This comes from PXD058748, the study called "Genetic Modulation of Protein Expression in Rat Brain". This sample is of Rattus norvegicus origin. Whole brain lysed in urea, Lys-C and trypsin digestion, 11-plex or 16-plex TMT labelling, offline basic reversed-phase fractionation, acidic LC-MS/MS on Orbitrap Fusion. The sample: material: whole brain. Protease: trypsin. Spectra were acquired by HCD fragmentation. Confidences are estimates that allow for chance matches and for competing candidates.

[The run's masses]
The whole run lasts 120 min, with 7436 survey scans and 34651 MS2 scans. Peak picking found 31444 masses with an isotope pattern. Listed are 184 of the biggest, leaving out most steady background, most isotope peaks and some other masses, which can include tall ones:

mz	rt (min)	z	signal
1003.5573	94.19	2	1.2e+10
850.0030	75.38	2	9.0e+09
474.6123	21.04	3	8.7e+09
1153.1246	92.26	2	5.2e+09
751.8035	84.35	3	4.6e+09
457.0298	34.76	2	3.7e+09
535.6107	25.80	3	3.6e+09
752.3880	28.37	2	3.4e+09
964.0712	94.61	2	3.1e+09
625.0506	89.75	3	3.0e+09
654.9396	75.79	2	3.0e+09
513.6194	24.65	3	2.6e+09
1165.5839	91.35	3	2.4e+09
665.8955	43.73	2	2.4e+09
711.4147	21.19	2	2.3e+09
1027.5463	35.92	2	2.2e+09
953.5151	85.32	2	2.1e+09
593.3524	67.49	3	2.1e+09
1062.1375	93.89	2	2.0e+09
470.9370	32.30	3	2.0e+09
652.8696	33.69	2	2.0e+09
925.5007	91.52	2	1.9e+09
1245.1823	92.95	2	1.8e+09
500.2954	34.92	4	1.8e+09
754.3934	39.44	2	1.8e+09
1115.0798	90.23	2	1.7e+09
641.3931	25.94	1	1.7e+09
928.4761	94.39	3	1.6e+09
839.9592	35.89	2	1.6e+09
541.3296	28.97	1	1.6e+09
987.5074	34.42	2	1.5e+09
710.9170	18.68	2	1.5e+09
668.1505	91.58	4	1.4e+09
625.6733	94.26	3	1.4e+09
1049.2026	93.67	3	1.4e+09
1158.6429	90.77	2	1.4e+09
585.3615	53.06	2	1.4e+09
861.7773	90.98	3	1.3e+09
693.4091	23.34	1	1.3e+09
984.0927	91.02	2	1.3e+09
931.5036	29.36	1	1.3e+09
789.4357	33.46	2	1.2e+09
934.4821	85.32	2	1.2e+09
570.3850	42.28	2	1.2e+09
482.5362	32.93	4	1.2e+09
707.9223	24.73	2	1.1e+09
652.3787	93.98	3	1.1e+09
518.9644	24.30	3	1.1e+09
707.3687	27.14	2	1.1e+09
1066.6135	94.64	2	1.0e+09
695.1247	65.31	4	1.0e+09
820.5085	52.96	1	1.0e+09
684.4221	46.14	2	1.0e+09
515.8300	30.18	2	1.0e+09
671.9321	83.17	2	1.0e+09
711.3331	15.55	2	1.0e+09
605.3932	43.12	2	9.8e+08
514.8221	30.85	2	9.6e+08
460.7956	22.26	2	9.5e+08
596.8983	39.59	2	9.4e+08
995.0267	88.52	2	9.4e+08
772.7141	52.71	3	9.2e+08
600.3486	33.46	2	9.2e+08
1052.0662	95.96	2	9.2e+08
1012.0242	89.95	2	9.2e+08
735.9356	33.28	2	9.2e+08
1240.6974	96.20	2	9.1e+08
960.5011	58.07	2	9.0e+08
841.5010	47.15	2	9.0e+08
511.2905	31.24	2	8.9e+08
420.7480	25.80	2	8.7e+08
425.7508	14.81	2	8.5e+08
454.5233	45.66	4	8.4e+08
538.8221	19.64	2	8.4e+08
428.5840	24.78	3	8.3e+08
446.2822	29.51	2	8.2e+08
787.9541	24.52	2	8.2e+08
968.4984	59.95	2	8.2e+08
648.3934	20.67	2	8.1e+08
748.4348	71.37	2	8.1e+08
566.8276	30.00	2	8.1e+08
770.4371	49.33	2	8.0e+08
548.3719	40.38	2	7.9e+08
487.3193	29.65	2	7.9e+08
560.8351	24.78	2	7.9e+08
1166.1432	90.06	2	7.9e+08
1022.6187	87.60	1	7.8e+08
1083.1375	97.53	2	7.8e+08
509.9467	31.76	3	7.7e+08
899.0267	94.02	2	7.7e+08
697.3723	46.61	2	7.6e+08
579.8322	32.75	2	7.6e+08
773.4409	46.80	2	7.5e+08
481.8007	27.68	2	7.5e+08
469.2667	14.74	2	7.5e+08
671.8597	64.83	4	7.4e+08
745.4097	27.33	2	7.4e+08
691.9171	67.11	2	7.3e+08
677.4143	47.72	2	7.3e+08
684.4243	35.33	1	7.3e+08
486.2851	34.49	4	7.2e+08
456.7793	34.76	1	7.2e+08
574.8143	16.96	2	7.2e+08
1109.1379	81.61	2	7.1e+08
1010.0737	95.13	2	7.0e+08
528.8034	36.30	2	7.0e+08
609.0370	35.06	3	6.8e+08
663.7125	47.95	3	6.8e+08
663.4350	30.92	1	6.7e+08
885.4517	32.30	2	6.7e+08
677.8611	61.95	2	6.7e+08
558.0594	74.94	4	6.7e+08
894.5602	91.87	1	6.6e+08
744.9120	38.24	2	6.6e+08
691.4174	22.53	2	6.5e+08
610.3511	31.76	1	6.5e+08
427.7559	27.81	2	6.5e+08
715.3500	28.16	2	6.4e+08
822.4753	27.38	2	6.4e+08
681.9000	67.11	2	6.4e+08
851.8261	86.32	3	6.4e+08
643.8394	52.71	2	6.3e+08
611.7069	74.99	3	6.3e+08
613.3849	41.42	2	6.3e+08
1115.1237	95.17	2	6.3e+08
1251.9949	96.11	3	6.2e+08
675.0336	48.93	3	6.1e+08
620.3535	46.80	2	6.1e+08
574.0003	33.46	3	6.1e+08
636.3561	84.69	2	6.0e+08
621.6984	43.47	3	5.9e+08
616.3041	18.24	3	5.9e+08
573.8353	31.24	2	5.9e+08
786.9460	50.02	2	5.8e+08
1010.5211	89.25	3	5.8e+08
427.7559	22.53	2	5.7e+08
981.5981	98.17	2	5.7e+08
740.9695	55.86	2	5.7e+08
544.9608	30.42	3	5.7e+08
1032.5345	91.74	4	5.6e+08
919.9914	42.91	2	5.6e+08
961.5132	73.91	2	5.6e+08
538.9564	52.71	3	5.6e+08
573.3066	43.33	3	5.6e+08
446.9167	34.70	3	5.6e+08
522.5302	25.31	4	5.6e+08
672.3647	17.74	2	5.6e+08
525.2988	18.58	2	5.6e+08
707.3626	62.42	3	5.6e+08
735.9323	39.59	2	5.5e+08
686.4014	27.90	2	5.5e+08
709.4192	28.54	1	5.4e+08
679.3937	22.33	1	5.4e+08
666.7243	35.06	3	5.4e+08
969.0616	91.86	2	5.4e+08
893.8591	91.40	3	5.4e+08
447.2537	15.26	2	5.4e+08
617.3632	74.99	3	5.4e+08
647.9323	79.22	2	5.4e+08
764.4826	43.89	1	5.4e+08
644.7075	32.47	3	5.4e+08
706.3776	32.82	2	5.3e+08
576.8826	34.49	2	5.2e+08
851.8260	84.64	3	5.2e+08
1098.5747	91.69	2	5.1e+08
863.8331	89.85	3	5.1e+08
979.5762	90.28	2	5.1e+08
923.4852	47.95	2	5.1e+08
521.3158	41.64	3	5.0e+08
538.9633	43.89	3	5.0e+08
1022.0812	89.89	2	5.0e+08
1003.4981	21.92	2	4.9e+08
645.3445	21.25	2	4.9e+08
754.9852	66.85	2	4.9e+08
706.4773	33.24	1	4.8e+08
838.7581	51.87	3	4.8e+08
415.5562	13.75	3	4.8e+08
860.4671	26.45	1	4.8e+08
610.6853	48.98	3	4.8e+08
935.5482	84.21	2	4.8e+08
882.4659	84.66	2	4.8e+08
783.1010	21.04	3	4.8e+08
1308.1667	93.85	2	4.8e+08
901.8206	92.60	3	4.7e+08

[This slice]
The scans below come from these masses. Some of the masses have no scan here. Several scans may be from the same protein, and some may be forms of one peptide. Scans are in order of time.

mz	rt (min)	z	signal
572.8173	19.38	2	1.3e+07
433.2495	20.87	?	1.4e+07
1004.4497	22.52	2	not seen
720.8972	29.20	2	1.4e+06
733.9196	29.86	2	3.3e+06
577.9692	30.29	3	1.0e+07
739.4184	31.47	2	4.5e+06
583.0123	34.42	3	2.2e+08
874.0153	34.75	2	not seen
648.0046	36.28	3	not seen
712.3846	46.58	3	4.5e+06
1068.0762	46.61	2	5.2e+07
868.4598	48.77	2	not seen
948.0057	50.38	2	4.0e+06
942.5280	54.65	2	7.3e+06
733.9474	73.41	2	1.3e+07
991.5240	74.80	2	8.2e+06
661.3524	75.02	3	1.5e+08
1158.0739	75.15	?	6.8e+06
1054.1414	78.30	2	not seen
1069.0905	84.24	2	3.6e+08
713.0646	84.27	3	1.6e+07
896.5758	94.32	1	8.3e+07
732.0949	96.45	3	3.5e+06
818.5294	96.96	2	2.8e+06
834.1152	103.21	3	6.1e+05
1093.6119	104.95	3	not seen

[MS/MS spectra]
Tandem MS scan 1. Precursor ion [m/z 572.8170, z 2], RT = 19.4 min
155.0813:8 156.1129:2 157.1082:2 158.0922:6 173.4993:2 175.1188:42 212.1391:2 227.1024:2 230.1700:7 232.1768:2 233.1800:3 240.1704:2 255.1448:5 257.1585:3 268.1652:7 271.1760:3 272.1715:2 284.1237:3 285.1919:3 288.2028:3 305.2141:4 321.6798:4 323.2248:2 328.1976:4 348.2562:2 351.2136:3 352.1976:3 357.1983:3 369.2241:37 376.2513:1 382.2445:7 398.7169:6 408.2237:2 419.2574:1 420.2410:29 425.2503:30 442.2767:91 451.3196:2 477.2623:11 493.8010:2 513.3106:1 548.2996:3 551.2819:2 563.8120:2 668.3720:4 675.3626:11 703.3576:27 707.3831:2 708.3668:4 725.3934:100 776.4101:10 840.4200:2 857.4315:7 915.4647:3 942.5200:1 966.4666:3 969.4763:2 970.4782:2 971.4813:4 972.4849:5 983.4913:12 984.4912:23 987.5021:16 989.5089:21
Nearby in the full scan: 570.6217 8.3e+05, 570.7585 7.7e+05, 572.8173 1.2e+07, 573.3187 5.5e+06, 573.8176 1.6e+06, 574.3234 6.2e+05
Peak assignments: 175.12: y1 +R | 288.20: y2 +L | 442.28: y4 +PG | 668.37: y6 +PE | 725.39: y7 +G | 420.24: b1 +[+304.2071]-D | 477.26: b2 +G | 703.36: b4 +PE | 857.43: b6 +PG | 157.11: y1-H2O | 158.09: y1-NH3 | 271.18: y2-NH3 | 328.20: y3-NH3 | 425.25: y4-NH3 | 707.38: y7-H2O | 708.37: y7-NH3 | 675.36: a4 | 563.81: prec-H2O++ | 155.08: int GP | 227.10: int PE | 268.17: int PGL | 284.12: int GPE | 305.21: intact tag
Top hit: [+304.2071]-DGPEPGLR, highly likely
Protein: Diacylglycerol kinase alpha (Dgka, P51556)

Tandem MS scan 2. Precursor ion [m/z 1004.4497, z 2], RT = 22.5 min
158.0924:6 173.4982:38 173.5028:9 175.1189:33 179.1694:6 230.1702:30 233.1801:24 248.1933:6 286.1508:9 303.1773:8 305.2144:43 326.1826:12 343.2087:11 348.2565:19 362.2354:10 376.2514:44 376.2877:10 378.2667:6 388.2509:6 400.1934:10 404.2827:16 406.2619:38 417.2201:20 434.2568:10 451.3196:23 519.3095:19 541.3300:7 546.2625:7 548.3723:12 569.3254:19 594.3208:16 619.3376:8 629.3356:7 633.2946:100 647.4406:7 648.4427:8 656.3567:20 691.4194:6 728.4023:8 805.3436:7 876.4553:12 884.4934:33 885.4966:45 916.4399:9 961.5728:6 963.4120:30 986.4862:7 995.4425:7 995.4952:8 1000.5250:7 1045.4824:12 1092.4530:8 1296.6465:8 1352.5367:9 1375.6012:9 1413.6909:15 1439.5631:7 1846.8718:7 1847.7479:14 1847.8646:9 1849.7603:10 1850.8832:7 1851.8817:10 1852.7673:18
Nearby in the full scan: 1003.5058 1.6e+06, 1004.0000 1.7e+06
Peak assignments: 175.12: y1 +R | 303.18: y2 +Q | 417.22: y3 +N | 546.26: y4 +E | 633.29: y5 +S | 805.34: y7 +GD | 963.41: y9 +GT | 1092.45: y10 +E | 1352.54: y12 +ME | 1439.56: y13 +S | 406.26: b1 +[+304.2071]-T | 569.33: b2 +Y | 656.36: b3 +S | 916.44: b5 +ME | 1045.48: b6 +E | 1375.60: b10 | 158.09: y1-NH3 | 286.15: y2-NH3 | 400.19: y3-NH3 | 378.27: a1 | 541.33: a2 | 995.44: prec-H2O++ | 305.21: intact tag
Top hit: [+304.2071]-TYSMEEGTGDSENQR, almost certain
Protein: LARGE xylosyl- and glucuronyltransferase 1 (Large1, A0A0G2K618)

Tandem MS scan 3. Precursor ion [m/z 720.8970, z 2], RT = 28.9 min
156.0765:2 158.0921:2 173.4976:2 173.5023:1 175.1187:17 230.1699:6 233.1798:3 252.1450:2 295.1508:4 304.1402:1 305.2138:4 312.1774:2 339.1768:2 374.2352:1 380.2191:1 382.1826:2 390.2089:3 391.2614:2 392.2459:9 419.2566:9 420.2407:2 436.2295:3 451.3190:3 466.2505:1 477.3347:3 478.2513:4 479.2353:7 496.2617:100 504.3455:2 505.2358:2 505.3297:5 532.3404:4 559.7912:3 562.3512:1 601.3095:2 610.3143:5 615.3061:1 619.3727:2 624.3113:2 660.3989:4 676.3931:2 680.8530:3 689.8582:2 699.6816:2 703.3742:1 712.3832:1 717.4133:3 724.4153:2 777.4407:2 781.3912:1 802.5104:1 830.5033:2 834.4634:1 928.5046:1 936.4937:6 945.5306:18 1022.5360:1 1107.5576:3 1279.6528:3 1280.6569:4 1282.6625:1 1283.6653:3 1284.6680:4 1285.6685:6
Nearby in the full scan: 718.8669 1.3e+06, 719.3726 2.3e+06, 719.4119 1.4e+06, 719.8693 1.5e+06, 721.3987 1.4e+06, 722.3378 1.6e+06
Peak assignments: 175.12: y1 +R | 312.18: y2 +H | 496.26: y4 +PS | 781.39: y7 +GLD | 1022.54: y9 +LQ | 419.26: b1 +[+304.2071]-N | 532.34: b2 +L | 660.40: b3 +Q | 717.41: b4 +G | 830.50: b5 +L | 945.53: b6 +D | 158.09: y1-NH3 | 295.15: y2-NH3 | 382.18: y3-NH3 | 478.25: y4-H2O | 479.24: y4-NH3 | 928.50: b6-NH3 | 391.26: a1 | 504.35: a2 | 802.51: a5 | 712.38: prec-NH3++ | 305.21: intact tag
Top hit: [+304.2071]-NLQGLDPSHR, almost certain
Protein: Cholecystokinin (Cck, P01355)

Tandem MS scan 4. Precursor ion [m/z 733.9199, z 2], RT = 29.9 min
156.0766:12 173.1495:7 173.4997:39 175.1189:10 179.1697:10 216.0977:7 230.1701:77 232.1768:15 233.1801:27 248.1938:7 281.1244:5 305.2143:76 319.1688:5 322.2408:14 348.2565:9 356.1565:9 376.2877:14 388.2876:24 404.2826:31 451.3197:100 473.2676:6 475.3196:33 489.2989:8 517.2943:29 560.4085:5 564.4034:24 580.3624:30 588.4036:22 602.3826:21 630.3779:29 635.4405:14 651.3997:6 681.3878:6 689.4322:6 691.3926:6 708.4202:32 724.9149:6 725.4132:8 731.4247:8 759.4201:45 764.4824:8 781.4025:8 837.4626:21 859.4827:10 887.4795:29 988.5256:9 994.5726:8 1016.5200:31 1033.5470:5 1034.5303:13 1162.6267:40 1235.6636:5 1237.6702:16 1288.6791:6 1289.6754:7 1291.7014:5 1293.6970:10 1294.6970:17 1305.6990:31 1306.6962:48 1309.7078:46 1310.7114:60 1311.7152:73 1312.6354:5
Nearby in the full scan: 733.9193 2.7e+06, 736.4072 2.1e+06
Peak assignments: 451.32: y1 +K[+304.2071] | 580.36: y2 +E | 708.42: y3 +Q | 837.46: y4 +E | 404.28: b1 +[+304.2071]-V | 630.38: b3 +EP | 759.42: b4 +E | 887.48: b5 +Q | 1016.52: b6 +E | 691.39: y3-NH3 | 376.29: a1 | 602.38: a3 | 731.42: a4 | 859.48: a5 | 988.53: a6 | 724.91: prec-H2O++ | 725.41: prec-NH3++ | 305.21: intact tag
Top hit: [+304.2071]-VEPEQEK[+304.2071], highly likely
Protein: Delayed-rectifier potassium channel regulatory subunit KCNS2 (Kcns2, Q9ER26)

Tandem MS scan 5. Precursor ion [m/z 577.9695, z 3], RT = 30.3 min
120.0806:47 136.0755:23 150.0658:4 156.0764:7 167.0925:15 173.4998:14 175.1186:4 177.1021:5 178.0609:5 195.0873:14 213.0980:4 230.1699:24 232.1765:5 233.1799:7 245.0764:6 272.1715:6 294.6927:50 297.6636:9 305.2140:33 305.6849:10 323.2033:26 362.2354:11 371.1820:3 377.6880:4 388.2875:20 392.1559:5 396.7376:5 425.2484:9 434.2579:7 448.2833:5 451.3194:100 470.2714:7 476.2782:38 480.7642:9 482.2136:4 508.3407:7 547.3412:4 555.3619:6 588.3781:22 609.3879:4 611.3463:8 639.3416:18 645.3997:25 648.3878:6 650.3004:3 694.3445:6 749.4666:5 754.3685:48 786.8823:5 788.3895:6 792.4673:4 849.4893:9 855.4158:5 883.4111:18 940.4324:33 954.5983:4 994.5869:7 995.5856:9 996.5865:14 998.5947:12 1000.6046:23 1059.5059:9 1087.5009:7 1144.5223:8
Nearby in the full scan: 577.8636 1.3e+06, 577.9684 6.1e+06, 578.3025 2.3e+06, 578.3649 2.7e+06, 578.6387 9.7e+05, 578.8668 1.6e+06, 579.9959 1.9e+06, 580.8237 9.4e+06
Peak assignments: 451.32: y1 +K[+304.2071] | 588.38: y2 +H | 294.69: y2++ | 645.40: y3 +G | 323.20: y3++ | 792.47: y4 +F | 396.74: y4++ | 849.49: y5 +G | 425.25: y5++ | 362.24: b1 +[+304.2071]-G | 476.28: b2 +N | 639.34: b3 +Y | 754.37: b4 +D | 883.41: b5 +E | 940.43: b6 +G | 1087.50: b7 +F | 1144.52: b8 +G | 480.76: y6-H2O++ | 448.28: a2 | 611.35: a3 | 855.42: a5 | 1059.51: a7 | 167.09: int GH-CO | 195.09: int GH | 245.08: int DE | 120.08: imm(F) | 136.08: imm(Y) | 305.21: intact tag
Top hit: [+304.2071]-GNYDEGFGHK[+304.2071], almost certain
Protein: LIM domain and actin-binding protein 1 (Lima1, F1LR10)

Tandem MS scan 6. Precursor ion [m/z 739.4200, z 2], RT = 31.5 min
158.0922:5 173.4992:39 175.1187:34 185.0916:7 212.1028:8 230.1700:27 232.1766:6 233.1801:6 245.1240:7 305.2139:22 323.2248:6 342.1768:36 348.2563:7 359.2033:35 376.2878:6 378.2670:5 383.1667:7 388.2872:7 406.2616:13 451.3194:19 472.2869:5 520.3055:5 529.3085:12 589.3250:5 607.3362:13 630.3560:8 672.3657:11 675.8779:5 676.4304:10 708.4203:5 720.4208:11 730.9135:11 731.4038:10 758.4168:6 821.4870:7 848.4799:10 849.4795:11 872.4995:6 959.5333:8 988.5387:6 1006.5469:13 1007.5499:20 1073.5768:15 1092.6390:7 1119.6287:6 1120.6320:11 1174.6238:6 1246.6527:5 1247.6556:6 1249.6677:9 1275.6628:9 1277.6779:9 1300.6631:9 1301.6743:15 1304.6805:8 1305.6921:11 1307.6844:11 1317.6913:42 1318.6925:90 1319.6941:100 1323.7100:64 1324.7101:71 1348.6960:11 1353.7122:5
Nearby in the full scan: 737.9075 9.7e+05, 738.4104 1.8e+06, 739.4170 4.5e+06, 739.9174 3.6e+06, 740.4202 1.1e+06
Peak assignments: 175.12: y1 +R | 359.20: y3 +PS | 472.29: y4 +I | 529.31: y5 +G | 630.36: y6 +T | 758.42: y7 +Q | 406.26: b1 +[+304.2071]-T | 520.31: b2 +N | 607.34: b3 +S | 720.42: b4 +L | 848.48: b5 +Q | 1006.55: b7 +TG | 1119.63: b8 +I | 158.09: y1-NH3 | 245.12: y2-NH3 | 342.18: y3-NH3 | 589.33: b3-H2O | 988.54: b7-H2O | 378.27: a1 | 305.21: intact tag | 849.48: b5 isotope
Top hit: [+304.2071]-TNSLQTGIPSR, almost certain
Protein: Ig-like domain-containing protein (ENSRNOG00000069193, A0A8I5ZN60)

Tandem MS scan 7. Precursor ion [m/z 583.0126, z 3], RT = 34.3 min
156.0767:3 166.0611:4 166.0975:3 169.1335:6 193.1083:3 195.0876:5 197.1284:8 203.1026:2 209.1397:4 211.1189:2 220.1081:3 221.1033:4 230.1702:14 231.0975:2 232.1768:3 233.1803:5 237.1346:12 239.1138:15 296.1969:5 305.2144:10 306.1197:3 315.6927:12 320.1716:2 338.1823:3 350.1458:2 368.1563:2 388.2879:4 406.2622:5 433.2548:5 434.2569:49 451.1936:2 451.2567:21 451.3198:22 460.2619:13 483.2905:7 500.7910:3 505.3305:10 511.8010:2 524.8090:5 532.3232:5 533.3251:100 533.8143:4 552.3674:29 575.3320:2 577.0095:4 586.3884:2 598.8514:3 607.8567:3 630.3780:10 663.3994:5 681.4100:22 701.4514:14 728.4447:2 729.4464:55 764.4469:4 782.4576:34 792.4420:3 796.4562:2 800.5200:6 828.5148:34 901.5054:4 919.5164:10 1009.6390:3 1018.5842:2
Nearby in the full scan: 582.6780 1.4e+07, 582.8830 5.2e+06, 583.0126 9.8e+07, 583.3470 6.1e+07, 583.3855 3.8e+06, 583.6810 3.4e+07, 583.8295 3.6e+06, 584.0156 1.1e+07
Peak assignments: 451.32: y1 +K[+304.2071] | 552.37: y2 +T | 681.41: y3 +E | 782.46: y4 +T | 919.52: y5 +H | 460.26: y5++ | 1018.58: y6 +V | 607.86: y8++ +PV | 434.26: b1 +[+304.2071]-E | 533.33: b2 +V | 630.38: b3 +P | 729.45: b4 +V | 828.51: b5 +V | 483.29: b6++ +H | 533.81: b7++ +T | 663.40: y3-H2O | 764.45: y4-H2O | 901.51: y5-H2O | 451.26: y5-H2O++ | 500.79: y6-H2O++ | 598.85: y8-H2O++ | 524.81: b7-H2O++ | 406.26: a1 | 505.33: a2 | 701.45: a4 | 800.52: a5 | 577.01: prec-H2O+++ | 169.13: int VP-CO | 197.13: int VP | 203.10: int TE-CO | 209.14: int VH-CO | 211.12: int HT-CO | 221.10: int HT-H2O | 231.10: int TE | 237.13: int VH | 239.11: int HT | 296.20: int VPV | 320.17: int VHT-H2O | 338.18: int VHT | 350.15: int HTE-H2O | 368.16: int HTE | 433.25: int PVVH | 305.21: intact tag
Top hit: [+304.2071]-EVPVVHTETK[+304.2071], almost certain
Protein: Type II brain 4.1 minor isoform (Q9JMB2)

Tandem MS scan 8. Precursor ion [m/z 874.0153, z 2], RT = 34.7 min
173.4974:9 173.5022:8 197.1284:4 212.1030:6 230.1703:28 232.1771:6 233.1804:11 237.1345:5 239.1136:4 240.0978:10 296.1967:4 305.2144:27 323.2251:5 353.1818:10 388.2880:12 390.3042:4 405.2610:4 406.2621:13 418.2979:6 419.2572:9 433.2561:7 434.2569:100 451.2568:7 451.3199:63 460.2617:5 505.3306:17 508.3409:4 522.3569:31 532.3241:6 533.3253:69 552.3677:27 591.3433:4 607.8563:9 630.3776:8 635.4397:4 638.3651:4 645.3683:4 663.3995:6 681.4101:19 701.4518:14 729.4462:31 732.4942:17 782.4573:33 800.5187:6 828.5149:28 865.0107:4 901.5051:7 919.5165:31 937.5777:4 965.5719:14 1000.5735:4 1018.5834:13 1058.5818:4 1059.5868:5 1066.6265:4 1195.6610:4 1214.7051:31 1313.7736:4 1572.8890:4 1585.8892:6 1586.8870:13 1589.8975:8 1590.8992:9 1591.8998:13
The same neutral mass as scan 7, in a different charge state and at about the same time. Recurring here: that scan's y1, y2, y3, y4, y5, y5++, y6 and y8++.
Peak assignments: 451.32: y1 +K[+304.2071] | 552.37: y2 +T | 681.41: y3 +E | 782.46: y4 +T | 919.52: y5 +H | 460.26: y5++ | 1018.58: y6 +V | 1214.71: y8 +PV | 607.86: y8++ | 1313.77: y9 +V | 434.26: b1 +[+304.2071]-E | 533.33: b2 +V | 630.38: b3 +P | 729.45: b4 +V | 828.51: b5 +V | 965.57: b6 +H | 1066.63: b7 +T | 1195.66: b8 +E | 663.40: y3-H2O | 901.51: y5-H2O | 451.26: y5-H2O++ | 1000.57: y6-H2O | 406.26: a1 | 505.33: a2 | 701.45: a4 | 800.52: a5 | 937.58: a6 | 865.01: prec-H2O++ | 197.13: int VP | 237.13: int VH | 239.11: int HT | 296.20: int VPV | 433.26: int PVVH | 305.21: intact tag
Top hit: [+304.2071]-EVPVVHTETK[+304.2071], almost certain
Protein: Type II brain 4.1 minor isoform (Q9JMB2)

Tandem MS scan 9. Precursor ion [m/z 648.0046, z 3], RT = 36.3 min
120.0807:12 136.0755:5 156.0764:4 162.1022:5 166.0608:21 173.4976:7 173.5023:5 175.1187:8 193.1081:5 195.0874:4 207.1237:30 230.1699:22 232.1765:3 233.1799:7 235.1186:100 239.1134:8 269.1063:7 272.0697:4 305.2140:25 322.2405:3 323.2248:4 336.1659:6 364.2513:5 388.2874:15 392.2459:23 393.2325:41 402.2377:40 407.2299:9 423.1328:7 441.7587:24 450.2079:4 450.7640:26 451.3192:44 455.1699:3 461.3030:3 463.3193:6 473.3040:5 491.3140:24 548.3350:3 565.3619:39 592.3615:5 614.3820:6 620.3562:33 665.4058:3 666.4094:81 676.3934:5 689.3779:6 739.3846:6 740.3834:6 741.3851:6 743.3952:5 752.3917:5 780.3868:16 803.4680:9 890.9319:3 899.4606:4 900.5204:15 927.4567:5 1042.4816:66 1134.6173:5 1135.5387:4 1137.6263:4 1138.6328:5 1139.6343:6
Peak assignments: 451.32: y1 +K[+304.2071] | 565.36: y2 +N | 666.41: y3 +T | 803.47: y4 +H | 402.24: y4++ | 900.52: y5 +P | 450.76: y5++ | 392.25: b1 +[+304.2071]-S | 491.31: b2 +V | 620.36: b3 +E | 780.39: b4 +C[+57.0215] | 927.46: b5 +F | 1042.48: b6 +D | 548.34: y2-NH3 | 393.23: y4-H2O++ | 441.76: y5-H2O++ | 473.30: b2-H2O | 364.25: a1 | 463.32: a2 | 592.36: a3 | 752.39: a4 | 899.46: a5 | 207.12: int PH-CO | 235.12: int PH | 239.11: int HT | 336.17: int PHT | 423.13: int C[+57.0215]FD | 450.21: int PHTN | 120.08: imm(F) | 305.21: intact tag
Top hit: [+304.2071]-SVEC[+57.0215]FDPHTNK[+304.2071], almost certain
Protein: Kelch-like family member 5 (Klhl5, Q1EG90)

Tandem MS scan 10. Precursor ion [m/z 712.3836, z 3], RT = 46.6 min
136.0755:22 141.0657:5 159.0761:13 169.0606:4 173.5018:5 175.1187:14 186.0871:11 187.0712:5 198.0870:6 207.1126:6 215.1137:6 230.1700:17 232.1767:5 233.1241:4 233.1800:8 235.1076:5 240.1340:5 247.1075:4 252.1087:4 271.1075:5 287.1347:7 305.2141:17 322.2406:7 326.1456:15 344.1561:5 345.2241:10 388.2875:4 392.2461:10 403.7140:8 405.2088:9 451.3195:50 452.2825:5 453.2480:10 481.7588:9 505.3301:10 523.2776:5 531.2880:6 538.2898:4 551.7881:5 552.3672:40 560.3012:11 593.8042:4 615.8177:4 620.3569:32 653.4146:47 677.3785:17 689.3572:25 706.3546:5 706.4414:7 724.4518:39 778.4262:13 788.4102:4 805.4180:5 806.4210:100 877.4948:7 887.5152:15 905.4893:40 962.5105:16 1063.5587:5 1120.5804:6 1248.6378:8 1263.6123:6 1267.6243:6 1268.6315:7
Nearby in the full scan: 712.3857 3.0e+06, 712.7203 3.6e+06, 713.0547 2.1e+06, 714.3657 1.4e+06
Peak assignments: 451.32: y1 +K[+304.2071] | 552.37: y2 +T | 653.41: y3 +T | 724.45: y4 +A | 887.52: y5 +Y | 392.25: b1 +[+304.2071]-S | 505.33: b2 +L | 620.36: b3 +D | 677.38: b4 +G | 806.42: b5 +E | 905.49: b6 +V | 962.51: b7 +G | 1063.56: b8 +T | 1120.58: b9 +G | 1248.64: b10 +Q | 706.44: y4-H2O | 788.41: b5-H2O | 778.43: a5 | 877.49: a6 | 141.07: int GT-H2O | 159.08: int GT | 169.06: int GE-H2O | 186.09: int GQ | 187.07: int GE | 207.11: int YA-CO | 235.11: int YA | 287.13: int TGQ | 344.16: int GTGQ | 136.08: imm(Y) | 305.21: intact tag
Top hit: [+304.2071]-SLDGEVGTGQYATTK[+304.2071], almost certain
Protein: Type II brain 4.1 minor isoform (Q9JMB2)

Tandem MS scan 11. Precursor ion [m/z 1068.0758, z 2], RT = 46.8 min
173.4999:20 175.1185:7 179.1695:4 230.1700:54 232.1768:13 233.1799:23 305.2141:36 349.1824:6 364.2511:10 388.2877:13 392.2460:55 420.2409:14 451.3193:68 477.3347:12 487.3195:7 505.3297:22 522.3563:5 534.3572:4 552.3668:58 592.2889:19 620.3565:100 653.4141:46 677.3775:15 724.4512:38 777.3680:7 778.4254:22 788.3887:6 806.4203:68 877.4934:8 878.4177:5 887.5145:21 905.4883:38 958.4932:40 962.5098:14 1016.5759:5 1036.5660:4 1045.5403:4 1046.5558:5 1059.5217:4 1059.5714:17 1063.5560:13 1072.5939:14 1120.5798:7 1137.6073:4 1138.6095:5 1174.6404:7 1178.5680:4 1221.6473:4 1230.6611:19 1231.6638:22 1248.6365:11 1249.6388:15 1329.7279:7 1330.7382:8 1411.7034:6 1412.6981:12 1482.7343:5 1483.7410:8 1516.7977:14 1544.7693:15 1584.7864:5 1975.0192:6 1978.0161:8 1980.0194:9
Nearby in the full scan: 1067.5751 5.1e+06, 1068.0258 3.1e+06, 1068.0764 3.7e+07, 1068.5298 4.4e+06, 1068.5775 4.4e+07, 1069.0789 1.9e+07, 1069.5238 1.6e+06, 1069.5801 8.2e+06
The same neutral mass as scan 10, in a different charge state and at about the same time. Recurring here: that scan's b8, b9, b10, y1, y2, y3, y4 and y5.
Peak assignments: 451.32: y1 +K[+304.2071] | 552.37: y2 +T | 653.41: y3 +T | 724.45: y4 +A | 887.51: y5 +Y | 1072.59: y7 +GQ | 1230.66: y9 +GT | 1329.73: y10 +V | 392.25: b1 +[+304.2071]-S | 505.33: b2 +L | 620.36: b3 +D | 677.38: b4 +G | 806.42: b5 +E | 905.49: b6 +V | 962.51: b7 +G | 1063.56: b8 +T | 1120.58: b9 +G | 1248.64: b10 +Q | 1411.70: b11 +Y | 1482.73: b12 +A | 534.36: y2-H2O | 487.32: b2-H2O | 1045.54: b8-H2O | 364.25: a1 | 477.33: a2 | 778.43: a5 | 877.49: a6 | 1059.57: prec-NH3++ | 305.21: intact tag | 1231.66: y9 isotope | 1249.64: b10 isotope | 1330.74: y10 isotope | 1483.74: b12 isotope
Top hit: [+304.2071]-SLDGEVGTGQYATTK[+304.2071], almost certain
Protein: Type II brain 4.1 minor isoform (Q9JMB2)

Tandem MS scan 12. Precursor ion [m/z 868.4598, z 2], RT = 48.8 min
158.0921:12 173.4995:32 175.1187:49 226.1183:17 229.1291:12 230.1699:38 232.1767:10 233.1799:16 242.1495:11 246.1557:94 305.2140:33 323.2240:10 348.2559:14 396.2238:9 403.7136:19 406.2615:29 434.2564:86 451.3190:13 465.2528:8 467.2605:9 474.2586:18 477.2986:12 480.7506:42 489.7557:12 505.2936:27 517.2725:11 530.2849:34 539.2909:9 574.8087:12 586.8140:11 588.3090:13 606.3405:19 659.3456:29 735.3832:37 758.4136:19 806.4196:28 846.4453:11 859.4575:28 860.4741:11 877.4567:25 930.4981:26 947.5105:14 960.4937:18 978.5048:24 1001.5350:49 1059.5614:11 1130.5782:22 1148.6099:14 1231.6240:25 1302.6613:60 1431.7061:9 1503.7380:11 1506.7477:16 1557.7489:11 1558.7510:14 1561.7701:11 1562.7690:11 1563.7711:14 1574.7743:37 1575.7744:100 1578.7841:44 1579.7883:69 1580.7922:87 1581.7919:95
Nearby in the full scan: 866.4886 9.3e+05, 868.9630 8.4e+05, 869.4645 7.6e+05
Peak assignments: 175.12: y1 +R | 246.16: y2 +A | 517.27: y5 +AAE | 588.31: y6 +A | 659.35: y7 +A | 758.41: y8 +V | 859.46: y9 +T | 930.50: y10 +A | 1001.54: y11 +A | 1130.58: y12 +E | 1231.62: y13 +T | 1302.66: y14 +A | 434.26: b1 +[+304.2071]-E | 505.29: b2 +A | 606.34: b3 +T | 735.38: b4 +E | 806.42: b5 +A | 877.46: b6 +A | 978.50: b7 +T | 1148.61: b9 +VA | 158.09: y1-NH3 | 229.13: y2-NH3 | 960.49: b7-H2O | 1059.56: b8-H2O | 406.26: a1 | 477.30: a2 | 242.15: int VAA | 305.21: intact tag
Top hit: [+304.2071]-EATEAATVAAAAEAR, almost certain
Protein: Synaptic vesicle membrane protein VAT-1 homolog (Vat1, Q3MIE4)

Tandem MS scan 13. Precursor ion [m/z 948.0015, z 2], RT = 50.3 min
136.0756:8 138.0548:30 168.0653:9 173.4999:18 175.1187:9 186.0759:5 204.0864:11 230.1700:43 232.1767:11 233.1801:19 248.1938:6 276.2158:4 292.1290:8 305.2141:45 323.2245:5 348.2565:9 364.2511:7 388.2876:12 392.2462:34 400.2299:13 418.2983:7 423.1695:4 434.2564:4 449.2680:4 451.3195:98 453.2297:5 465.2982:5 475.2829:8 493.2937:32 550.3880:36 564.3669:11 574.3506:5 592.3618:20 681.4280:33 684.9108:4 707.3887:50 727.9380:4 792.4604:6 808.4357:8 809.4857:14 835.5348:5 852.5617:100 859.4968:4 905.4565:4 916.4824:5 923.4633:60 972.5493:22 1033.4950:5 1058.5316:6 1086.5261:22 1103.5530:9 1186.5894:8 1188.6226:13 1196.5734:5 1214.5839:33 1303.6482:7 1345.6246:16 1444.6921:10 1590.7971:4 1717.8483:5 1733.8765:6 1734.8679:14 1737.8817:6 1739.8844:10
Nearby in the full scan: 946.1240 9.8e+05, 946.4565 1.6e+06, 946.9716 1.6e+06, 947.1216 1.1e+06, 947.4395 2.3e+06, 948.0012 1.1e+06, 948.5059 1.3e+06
Peak assignments: 451.32: y1 +K[+304.2071] | 550.39: y2 +V | 681.43: y3 +M | 809.49: y4 +Q | 972.55: y5 +Y | 1188.62: y7 +TD | 1303.65: y8 +D | 392.25: b1 +[+304.2071]-S | 493.29: b2 +T | 592.36: b3 +V | 707.39: b4 +D | 808.44: b5 +T | 923.46: b6 +D | 1086.53: b7 +Y | 1214.58: b8 +Q | 1345.62: b9 +M | 1444.69: b10 +V | 792.46: y4-NH3 | 475.28: b2-H2O | 574.35: b3-H2O | 905.46: b6-H2O | 1196.57: b8-H2O | 364.25: a1 | 465.30: a2 | 564.37: a3 | 1058.53: a7 | 1186.59: a8 | 292.13: int YQ | 423.17: int YQM | 136.08: imm(Y) | 305.21: intact tag
Top hit: [+304.2071]-STVDTDYQMVK[+304.2071], almost certain
Protein: Adenosine deaminase (Ada, Q920P6)

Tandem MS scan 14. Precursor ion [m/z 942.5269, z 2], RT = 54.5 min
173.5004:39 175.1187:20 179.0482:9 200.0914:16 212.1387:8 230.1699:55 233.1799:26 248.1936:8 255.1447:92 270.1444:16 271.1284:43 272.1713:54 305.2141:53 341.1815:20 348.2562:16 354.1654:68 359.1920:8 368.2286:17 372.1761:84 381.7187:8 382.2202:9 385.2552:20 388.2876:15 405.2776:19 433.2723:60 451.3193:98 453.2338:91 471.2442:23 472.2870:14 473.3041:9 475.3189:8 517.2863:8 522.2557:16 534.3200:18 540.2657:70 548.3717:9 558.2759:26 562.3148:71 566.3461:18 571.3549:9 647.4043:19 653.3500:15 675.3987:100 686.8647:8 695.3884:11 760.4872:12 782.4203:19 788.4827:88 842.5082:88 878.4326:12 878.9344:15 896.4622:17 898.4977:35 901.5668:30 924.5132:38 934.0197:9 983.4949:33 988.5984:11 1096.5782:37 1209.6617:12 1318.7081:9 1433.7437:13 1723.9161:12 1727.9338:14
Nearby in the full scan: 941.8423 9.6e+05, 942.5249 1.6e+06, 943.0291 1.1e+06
Peak assignments: 451.32: y1 +K[+304.2071] | 566.35: y2 +D | 695.39: y3 +E | 782.42: y4 +S | 896.46: y5 +N | 983.49: y6 +S | 1096.58: y7 +L | 1209.66: y8 +I | 433.27: b1 +[+304.2071]-Q | 562.31: b2 +E | 675.40: b3 +L | 788.48: b4 +I | 901.57: b5 +L | 988.60: b6 +S | 1318.71: b9 +NSE | 1433.74: b10 +D | 405.28: a1 | 534.32: a2 | 647.40: a3 | 760.49: a4 | 934.02: prec-NH3++ | 305.21: intact tag
Top hit: [+304.2071]-QELILSNSEDK[+304.2071], almost certain
Protein: Coatomer subunit alpha (Copa, G3V6T1)

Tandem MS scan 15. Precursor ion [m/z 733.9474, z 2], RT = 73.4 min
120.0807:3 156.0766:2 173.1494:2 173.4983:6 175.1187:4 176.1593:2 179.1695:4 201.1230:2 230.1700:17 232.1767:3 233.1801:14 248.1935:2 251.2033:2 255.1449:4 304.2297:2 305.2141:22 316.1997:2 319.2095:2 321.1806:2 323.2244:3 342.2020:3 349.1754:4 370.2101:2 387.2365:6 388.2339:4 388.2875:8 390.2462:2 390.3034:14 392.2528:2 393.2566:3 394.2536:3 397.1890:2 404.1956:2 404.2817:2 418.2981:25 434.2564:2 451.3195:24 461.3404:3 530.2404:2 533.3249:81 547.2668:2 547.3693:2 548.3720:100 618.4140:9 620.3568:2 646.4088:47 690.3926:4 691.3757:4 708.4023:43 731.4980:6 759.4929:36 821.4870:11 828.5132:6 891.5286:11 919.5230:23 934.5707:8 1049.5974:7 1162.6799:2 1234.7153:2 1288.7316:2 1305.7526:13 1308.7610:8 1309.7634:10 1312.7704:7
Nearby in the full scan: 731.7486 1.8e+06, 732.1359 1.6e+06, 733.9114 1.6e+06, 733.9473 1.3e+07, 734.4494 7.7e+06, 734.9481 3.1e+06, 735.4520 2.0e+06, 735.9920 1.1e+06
Peak assignments: 451.32: y1 +K[+304.2071] | 548.37: y2 +P | 708.40: y3 +C[+57.0215] | 821.49: y4 +I | 934.57: y5 +I | 1049.60: y6 +D | 418.30: b1 +[+304.2071]-L | 533.32: b2 +D | 646.41: b3 +I | 759.49: b4 +I | 919.52: b5 +C[+57.0215] | 690.39: y3-H2O | 691.38: y3-NH3 | 390.30: a1 | 618.41: a3 | 731.50: a4 | 891.53: a5 | 342.20: int DII | 305.21: intact tag
Top hit: [+304.2071]-LDIIC[+57.0215]PK[+304.2071], almost certain
Protein: Ephrin-B2 (Efnb2, A6IWT6)

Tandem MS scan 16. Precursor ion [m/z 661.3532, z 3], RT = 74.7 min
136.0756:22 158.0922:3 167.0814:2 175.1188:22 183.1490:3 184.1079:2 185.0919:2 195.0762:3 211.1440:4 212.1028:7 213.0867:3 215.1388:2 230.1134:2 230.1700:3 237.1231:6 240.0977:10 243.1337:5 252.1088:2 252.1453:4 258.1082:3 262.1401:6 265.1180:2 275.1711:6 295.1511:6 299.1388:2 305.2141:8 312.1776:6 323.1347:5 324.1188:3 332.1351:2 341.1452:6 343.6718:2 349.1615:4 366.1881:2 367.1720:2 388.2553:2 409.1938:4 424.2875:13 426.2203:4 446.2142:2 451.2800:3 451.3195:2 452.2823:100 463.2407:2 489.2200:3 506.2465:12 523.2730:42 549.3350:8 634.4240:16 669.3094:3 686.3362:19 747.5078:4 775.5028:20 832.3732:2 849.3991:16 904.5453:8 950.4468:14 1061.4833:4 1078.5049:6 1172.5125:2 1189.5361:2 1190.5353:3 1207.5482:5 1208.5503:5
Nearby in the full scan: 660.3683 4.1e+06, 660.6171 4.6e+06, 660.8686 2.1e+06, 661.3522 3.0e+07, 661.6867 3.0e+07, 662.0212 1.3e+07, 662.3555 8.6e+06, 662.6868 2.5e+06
Peak assignments: 175.12: y1 +R | 312.18: y2 +H | 426.22: y3 +N | 523.27: y4 +P | 262.14: y4++ | 686.34: y5 +Y | 343.67: y5++ | 849.40: y6 +Y | 950.45: y7 +T | 1078.50: y8 +Q | 1207.55: y9 +E | 452.28: b1 +[+304.2071]-F | 549.34: b2 +P | 775.50: b4 +LI | 904.55: b5 +E | 158.09: y1-NH3 | 295.15: y2-NH3 | 409.19: y3-NH3 | 506.25: y4-NH3 | 669.31: y5-NH3 | 832.37: y6-NH3 | 1061.48: y8-NH3 | 1189.54: y9-H2O | 424.29: a1 | 634.42: a3 | 747.51: a4 | 183.15: int PL-CO | 184.11: int PN-CO | 211.14: int PL | 212.10: int PN | 215.14: int IE-CO | 230.11: int QT | 237.12: int TY-CO | 240.10: int EQ-H2O | 243.13: int IE | 252.11: int NH | 258.11: int EQ | 265.12: int TY | 349.16: int PNH | 136.08: imm(Y) | 305.21: intact tag | 1190.54: y9-H2O isotope | 1208.55: y9 isotope
Top hit: [+304.2071]-FPLIEQTYYPNHR, almost certain
Protein: Synapsin-2 (Syn2, Q63537)

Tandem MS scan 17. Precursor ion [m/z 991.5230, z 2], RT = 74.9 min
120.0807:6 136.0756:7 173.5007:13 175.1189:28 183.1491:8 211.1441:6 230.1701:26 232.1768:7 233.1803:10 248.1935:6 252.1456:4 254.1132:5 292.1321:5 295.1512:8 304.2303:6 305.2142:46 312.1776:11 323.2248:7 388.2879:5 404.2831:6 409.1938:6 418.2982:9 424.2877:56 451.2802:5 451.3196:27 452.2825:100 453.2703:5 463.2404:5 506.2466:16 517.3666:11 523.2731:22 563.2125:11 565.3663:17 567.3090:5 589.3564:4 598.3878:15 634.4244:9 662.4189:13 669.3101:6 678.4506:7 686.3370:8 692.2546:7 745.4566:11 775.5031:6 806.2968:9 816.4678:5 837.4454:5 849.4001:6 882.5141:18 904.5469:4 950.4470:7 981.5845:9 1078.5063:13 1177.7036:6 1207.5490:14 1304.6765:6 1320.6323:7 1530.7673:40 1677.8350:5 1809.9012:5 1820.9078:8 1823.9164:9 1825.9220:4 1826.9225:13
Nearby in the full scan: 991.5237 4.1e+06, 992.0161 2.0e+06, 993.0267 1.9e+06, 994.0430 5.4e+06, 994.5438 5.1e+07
Same neutral mass as scan 16, in a different charge state and at about the same time. Shared peaks include that scan's y1, y2, y4, y5, y6, y7, y8 and y9.
Peak assignments: 175.12: y1 +R | 312.18: y2 +H | 523.27: y4 +PN | 686.34: y5 +Y | 849.40: y6 +Y | 950.45: y7 +T | 1078.51: y8 +Q | 1207.55: y9 +E | 1320.63: y10 +I | 1530.77: y12 +PL | 452.28: b1 +[+304.2071]-F | 662.42: b3 +PL | 775.50: b4 +I | 904.55: b5 +E | 295.15: y2-NH3 | 409.19: y3-NH3 | 506.25: y4-NH3 | 669.31: y5-NH3 | 424.29: a1 | 634.42: a3 | 183.15: int PL-CO | 211.14: int PL | 453.27: int PLIE | 120.08: imm(F) | 136.08: imm(Y) | 305.21: intact tag
Top hit: [+304.2071]-FPLIEQTYYPNHR, almost certain
Protein: Synapsin-2 (Syn2, Q63537)

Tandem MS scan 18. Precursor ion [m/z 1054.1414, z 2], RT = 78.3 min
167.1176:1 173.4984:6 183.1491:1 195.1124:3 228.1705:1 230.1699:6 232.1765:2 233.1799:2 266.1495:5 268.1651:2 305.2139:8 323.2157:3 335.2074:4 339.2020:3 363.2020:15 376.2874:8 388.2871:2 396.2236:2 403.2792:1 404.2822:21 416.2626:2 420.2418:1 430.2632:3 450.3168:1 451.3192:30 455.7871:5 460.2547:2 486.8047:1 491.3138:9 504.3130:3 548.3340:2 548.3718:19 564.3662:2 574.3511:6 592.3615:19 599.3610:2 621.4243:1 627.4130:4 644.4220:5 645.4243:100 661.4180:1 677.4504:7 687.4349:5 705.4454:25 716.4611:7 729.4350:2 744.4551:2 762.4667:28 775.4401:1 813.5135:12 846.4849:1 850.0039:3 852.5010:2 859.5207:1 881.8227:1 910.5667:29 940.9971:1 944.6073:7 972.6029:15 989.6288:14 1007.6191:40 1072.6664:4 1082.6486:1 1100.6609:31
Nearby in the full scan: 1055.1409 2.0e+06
Peak assignments: 451.32: y1 +K[+304.2071] | 548.37: y2 +P | 645.42: y3 +P | 716.46: y4 +A | 813.51: y5 +P | 910.57: y6 +P | 1007.62: y7 +P | 504.31: y7++ | 852.50: y14++ | 404.28: b1 +[+304.2071]-V | 491.31: b2 +S | 592.36: b3 +T | 705.45: b4 +L | 762.47: b5 +G | 859.52: b6 +P | 972.60: b7 +L | 1100.66: b8 +Q | 627.41: y3-H2O | 574.35: b3-H2O | 687.43: b4-H2O | 744.46: b5-H2O | 1082.65: b8-H2O | 376.29: a1 | 564.37: a3 | 677.45: a4 | 944.61: a7 | 1072.67: a8 | 167.12: int PP-CO | 195.11: int PP | 266.15: int PPA | 268.17: int LGP | 339.20: int PLQ | 363.20: int PPPA | 396.22: int GPLQ | 460.25: int PPPAP | 305.21: intact tag
Top hit: [+304.2071]-VSTLGPLQPPPAPPK[+304.2071], almost certain
Protein: PTPRF interacting protein alpha 4 (Ppfia4, A0A8I5ZQL8)

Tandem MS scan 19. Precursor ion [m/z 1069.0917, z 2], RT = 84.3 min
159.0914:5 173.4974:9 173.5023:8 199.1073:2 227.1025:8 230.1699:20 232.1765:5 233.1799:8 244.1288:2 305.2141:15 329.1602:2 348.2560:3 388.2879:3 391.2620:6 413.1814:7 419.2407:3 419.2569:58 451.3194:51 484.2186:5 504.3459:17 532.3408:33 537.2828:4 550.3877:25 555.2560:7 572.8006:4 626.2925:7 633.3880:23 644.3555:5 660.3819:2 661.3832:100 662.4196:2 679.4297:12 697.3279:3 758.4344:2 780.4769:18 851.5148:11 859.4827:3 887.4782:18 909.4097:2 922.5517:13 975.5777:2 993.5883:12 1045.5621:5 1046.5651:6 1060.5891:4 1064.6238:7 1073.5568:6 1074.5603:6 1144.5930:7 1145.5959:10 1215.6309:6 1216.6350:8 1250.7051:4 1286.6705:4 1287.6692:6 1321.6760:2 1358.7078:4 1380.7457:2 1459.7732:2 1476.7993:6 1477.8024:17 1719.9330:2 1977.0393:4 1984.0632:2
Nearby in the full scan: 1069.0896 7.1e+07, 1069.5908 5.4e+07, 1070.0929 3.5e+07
Peak assignments: 451.32: y1 +K[+304.2071] | 550.39: y2 +V | 679.43: y3 +E | 780.48: y4 +T | 851.51: y5 +A | 922.55: y6 +A | 993.59: y7 +A | 1064.62: y8 +A | 1250.71: y9 +W | 1476.80: y11 +PE | 419.26: b1 +[+304.2071]-N | 532.34: b2 +L | 661.38: b3 +E | 758.43: b4 +P | 887.48: b5 +E | 1073.56: b6 +W | 1144.59: b7 +A | 1215.63: b8 +A | 1286.67: b9 +A | 975.58: y7-H2O | 1459.77: y11-NH3 | 644.36: b3-NH3 | 391.26: a1 | 504.35: a2 | 633.39: a3 | 859.48: a5 | 1045.56: a6 | 199.11: int EP-CO | 227.10: int EP | 244.13: int AAT | 329.16: int WAA | 413.18: int PEW | 484.22: int PEWA | 555.26: int PEWAA | 626.29: int PEWAAA | 159.09: imm(W) | 305.21: intact tag | 1046.57: a6 isotope | 1074.56: b6 isotope | 1145.60: b7 isotope | 1216.64: b8 isotope
Top hit: [+304.2071]-NLEPEWAAAATEVK[+304.2071], almost certain
Protein: Protein disulfide-isomerase A6 (Pdia6, Q63081)

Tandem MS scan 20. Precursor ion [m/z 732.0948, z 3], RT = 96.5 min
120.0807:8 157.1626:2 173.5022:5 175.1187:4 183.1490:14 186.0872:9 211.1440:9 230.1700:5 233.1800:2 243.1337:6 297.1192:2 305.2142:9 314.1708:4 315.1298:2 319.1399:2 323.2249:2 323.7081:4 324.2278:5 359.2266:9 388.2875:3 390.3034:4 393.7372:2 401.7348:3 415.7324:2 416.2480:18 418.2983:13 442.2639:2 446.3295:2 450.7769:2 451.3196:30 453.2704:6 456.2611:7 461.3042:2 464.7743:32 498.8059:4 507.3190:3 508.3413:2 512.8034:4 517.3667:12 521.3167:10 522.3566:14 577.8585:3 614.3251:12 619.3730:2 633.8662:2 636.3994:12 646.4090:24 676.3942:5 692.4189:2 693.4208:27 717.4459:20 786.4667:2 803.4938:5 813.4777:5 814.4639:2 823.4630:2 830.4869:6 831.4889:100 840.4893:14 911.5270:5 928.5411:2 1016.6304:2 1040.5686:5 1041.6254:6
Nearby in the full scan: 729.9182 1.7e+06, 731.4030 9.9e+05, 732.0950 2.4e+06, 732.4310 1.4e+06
Peak assignments: 451.32: y1 +K[+304.2071] | 522.36: y2 +A | 636.40: y3 +N | 693.42: y4 +G | 840.49: y5 +F | 911.53: y6 +A | 1040.57: y7 +E | 633.87: y9++ +LL | 418.30: b1 +[+304.2071]-I | 517.37: b2 +V | 646.41: b3 +E | 717.45: b4 +A | 831.49: b5 +N | 928.54: b6 +P | 1041.63: b7 +L | 619.37: y3-NH3 | 676.39: y4-NH3 | 823.46: y5-NH3 | 813.48: b5-H2O | 814.46: b5-NH3 | 390.30: a1 | 803.49: a5 | 183.15: int PL-CO | 186.09: int AN | 211.14: int PL | 243.13: int LE | 297.12: int EAN-H2O | 314.17: int LEA | 315.13: int EAN | 319.14: int FGN | 324.23: int PLL | 453.27: int PLLE | 120.08: imm(F) | 305.21: intact tag
Top hit: [+304.2071]-IVEANPLLEAFGNAK[+304.2071], almost certain
Protein: Unconventional myosin-VI (Myo6, A0A8I6ACM8)

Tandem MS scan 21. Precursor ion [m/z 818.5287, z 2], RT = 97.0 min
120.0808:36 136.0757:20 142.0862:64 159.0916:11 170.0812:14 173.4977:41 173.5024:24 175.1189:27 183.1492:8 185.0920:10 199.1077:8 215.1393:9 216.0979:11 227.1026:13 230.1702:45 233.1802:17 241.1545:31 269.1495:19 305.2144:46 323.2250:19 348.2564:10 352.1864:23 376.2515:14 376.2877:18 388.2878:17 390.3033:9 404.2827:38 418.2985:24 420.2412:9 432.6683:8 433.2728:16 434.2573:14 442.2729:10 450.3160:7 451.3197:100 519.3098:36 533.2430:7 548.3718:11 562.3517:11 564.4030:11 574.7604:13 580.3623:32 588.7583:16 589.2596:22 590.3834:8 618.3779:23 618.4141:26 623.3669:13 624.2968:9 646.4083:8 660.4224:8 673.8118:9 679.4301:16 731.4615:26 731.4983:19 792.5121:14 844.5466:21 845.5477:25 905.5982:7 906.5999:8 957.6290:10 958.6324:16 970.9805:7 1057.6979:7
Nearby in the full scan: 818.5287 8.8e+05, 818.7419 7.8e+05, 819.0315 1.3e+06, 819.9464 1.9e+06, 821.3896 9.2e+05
Peak assignments: 451.32: y1 +K[+304.2071] | 580.36: y2 +E | 679.43: y3 +V | 792.51: y4 +L | 905.60: y5 +L | 404.28: b1 +[+304.2071]-V | 519.31: b2 +D | 618.38: b3 +V | 731.46: b4 +L | 844.55: b5 +L | 957.63: b6 +L | 562.35: y2-H2O | 376.29: a1 | 590.38: a3 | 305.21: intact tag | 906.60: y5 isotope
Top hit: [+304.2071]-VDVLLLVEK[+304.2071], almost certain
Protein: ArfGAP with RhoGAP domain, ankyrin repeat and PH domain 2 (Arap2, A0ABK0LIB6)

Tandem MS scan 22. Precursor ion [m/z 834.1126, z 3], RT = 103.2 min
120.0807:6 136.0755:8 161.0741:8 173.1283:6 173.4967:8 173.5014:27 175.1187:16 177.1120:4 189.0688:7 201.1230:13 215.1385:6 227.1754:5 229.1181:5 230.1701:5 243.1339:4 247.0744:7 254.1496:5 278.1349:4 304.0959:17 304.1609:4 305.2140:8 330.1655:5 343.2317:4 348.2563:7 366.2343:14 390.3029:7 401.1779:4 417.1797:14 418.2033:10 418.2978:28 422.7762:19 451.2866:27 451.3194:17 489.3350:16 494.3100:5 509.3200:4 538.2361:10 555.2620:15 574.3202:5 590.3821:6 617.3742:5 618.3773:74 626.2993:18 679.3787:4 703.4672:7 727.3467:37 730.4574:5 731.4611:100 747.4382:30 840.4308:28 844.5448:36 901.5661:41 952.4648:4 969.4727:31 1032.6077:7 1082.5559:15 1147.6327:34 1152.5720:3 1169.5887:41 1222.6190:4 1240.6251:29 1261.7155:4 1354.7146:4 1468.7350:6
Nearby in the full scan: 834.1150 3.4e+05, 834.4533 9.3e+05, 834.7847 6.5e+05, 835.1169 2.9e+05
Peak assignments: 175.12: y1 +R | 304.16: y2 +E | 418.20: y3 +N | 555.26: y4 +H | 278.13: y4++ | 626.30: y5 +A | 727.35: y6 +T | 840.43: y7 +I | 969.47: y8 +E | 1082.56: y9 +L | 1169.59: y10 +S | 1240.63: y11 +A | 1468.74: y13 +DL | 418.30: b1 +[+304.2071]-I | 489.34: b2 +A | 618.38: b3 +E | 731.46: b4 +L | 844.54: b5 +L | 901.57: b6 +G | 1032.61: b7 +M | 1147.63: b8 +D | 401.18: y3-NH3 | 538.24: y4-NH3 | 1152.57: y10-NH3 | 1222.62: y11-H2O | 390.30: a1 | 590.38: a3 | 703.47: a4 | 161.07: int GM-CO | 173.13: int SL-CO | 189.07: int GM | 201.12: int SL | 215.14: int IT | 227.18: int LL | 229.12: int DL | 243.13: int EL | 247.07: int MD | 304.10: int GMD | 330.17: int SLE | 417.18: int LGMD | 305.21: intact tag
Top hit: [+304.2071]-IAELLGMDLASLEITAHNER, highly likely
Protein: Ryanodine receptor 1 (Ryr1, F1LMY4)

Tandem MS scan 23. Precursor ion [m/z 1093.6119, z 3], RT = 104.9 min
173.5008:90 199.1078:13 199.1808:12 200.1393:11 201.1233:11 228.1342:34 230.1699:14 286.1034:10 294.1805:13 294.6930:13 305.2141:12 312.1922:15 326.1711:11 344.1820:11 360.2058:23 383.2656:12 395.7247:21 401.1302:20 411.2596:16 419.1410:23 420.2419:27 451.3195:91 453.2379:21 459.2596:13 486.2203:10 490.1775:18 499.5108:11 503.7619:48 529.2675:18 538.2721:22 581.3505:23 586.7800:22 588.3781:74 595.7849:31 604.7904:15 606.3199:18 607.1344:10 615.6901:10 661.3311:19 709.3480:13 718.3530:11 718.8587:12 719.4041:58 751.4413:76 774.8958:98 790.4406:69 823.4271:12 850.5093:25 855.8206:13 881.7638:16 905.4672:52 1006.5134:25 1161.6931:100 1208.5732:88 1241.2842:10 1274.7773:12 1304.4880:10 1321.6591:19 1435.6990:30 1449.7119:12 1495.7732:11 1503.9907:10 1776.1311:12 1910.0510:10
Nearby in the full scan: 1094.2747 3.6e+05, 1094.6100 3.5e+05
Peak assignments: 451.32: y1 +K[+304.2071] | 588.38: y2 +H | 294.69: y2++ | 751.44: y3 +Y | 850.51: y4 +V | 1161.69: y7 +PTL | 581.35: y7++ | 1274.78: y8 +I | 420.24: b1 +[+304.2071]-D | 606.32: b2 +W | 719.40: b3 +L | 790.44: b4 +A | 905.47: b5 +D | 1006.51: b6 +T | 1208.57: b8 +SD | 1321.66: b9 +I | 1435.70: b10 +N | 199.11: int PT | 200.14: int IN-CO | 228.13: int IN | 294.18: int IPT-H2O | 312.19: int IPT | 326.17: int LTE-H2O | 344.18: int LTE | 411.26: int PTLV | 419.14: int DTSD | 305.21: intact tag
Top hit: [+304.2071]-DWLADTSDINILLTEIPTLVYHK[+304.2071], almost certain
Protein: Lysosomal acid lipase/cholesteryl ester hydrolase (Lipa, Q64194)

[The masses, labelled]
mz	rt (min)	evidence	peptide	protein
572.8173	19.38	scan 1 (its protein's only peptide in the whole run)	[+304.2071]-DGPEPGLR	Dgka (rests on one peptide)
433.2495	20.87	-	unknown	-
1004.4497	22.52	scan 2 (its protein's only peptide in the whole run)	[+304.2071]-TYSMEEGTGDSENQR	Large1 (rests on one peptide)
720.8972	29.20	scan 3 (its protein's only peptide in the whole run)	[+304.2071]-NLQGLDPSHR	Cck (rests on one peptide)
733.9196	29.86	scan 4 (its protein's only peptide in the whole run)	[+304.2071]-VEPEQEK[+304.2071]	Kcns2 (rests on one peptide)
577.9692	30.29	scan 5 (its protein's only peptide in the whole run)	[+304.2071]-GNYDEGFGHK[+304.2071]	Lima1 (rests on one peptide)
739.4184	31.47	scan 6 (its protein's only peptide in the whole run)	[+304.2071]-TNSLQTGIPSR	Ig-like domain-containing protein (A0A8I5ZN60) (rests on one peptide)
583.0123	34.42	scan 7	[+304.2071]-EVPVVHTETK[+304.2071]	Type II brain 4.1 minor isoform (Q9JMB2)
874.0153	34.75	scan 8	[+304.2071]-EVPVVHTETK[+304.2071]	Type II brain 4.1 minor isoform (Q9JMB2)
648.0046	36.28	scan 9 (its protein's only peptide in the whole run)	[+304.2071]-SVEC[+57.0215]FDPHTNK[+304.2071]	Klhl5 (rests on one peptide)
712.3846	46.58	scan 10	[+304.2071]-SLDGEVGTGQYATTK[+304.2071]	Type II brain 4.1 minor isoform (Q9JMB2)
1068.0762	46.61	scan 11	[+304.2071]-SLDGEVGTGQYATTK[+304.2071]	Type II brain 4.1 minor isoform (Q9JMB2)
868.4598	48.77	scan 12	[+304.2071]-EATEAATVAAAAEAR	Vat1
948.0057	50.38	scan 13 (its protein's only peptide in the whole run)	[+304.2071]-STVDTDYQMVK[+304.2071]	Ada (rests on one peptide)
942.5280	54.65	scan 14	[+304.2071]-QELILSNSEDK[+304.2071]	Copa
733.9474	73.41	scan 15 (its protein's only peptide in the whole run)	[+304.2071]-LDIIC[+57.0215]PK[+304.2071]	Efnb2 (rests on one peptide)
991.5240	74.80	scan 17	[+304.2071]-FPLIEQTYYPNHR	Syn2
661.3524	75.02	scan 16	[+304.2071]-FPLIEQTYYPNHR	Syn2
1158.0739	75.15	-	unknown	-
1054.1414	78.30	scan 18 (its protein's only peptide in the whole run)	[+304.2071]-VSTLGPLQPPPAPPK[+304.2071]	Ppfia4 (rests on one peptide)
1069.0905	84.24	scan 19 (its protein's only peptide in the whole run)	[+304.2071]-NLEPEWAAAATEVK[+304.2071]	Pdia6 (rests on one peptide)
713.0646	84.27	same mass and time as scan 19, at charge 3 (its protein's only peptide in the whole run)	[+304.2071]-NLEPEWAAAATEVK[+304.2071]	Pdia6 (rests on one peptide)
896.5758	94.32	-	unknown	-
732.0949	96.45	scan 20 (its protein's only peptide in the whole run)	[+304.2071]-IVEANPLLEAFGNAK[+304.2071]	Myo6 (rests on one peptide)
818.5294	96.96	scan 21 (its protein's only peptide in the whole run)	[+304.2071]-VDVLLLVEK[+304.2071]	Arap2 (rests on one peptide)
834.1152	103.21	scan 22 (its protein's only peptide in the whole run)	[+304.2071]-IAELLGMDLASLEITAHNER	Ryr1 (rests on one peptide)
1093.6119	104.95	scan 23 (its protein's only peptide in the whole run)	[+304.2071]-DWLADTSDINILLTEIPTLVYHK[+304.2071]	Lipa (rests on one peptide)

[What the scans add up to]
- Scans 7, 8, 10 and 11: 2 peptides of Type II brain 4.1 minor isoform (Q9JMB2). These scans cover residues 446-460 and 850-859 of its 963 residues.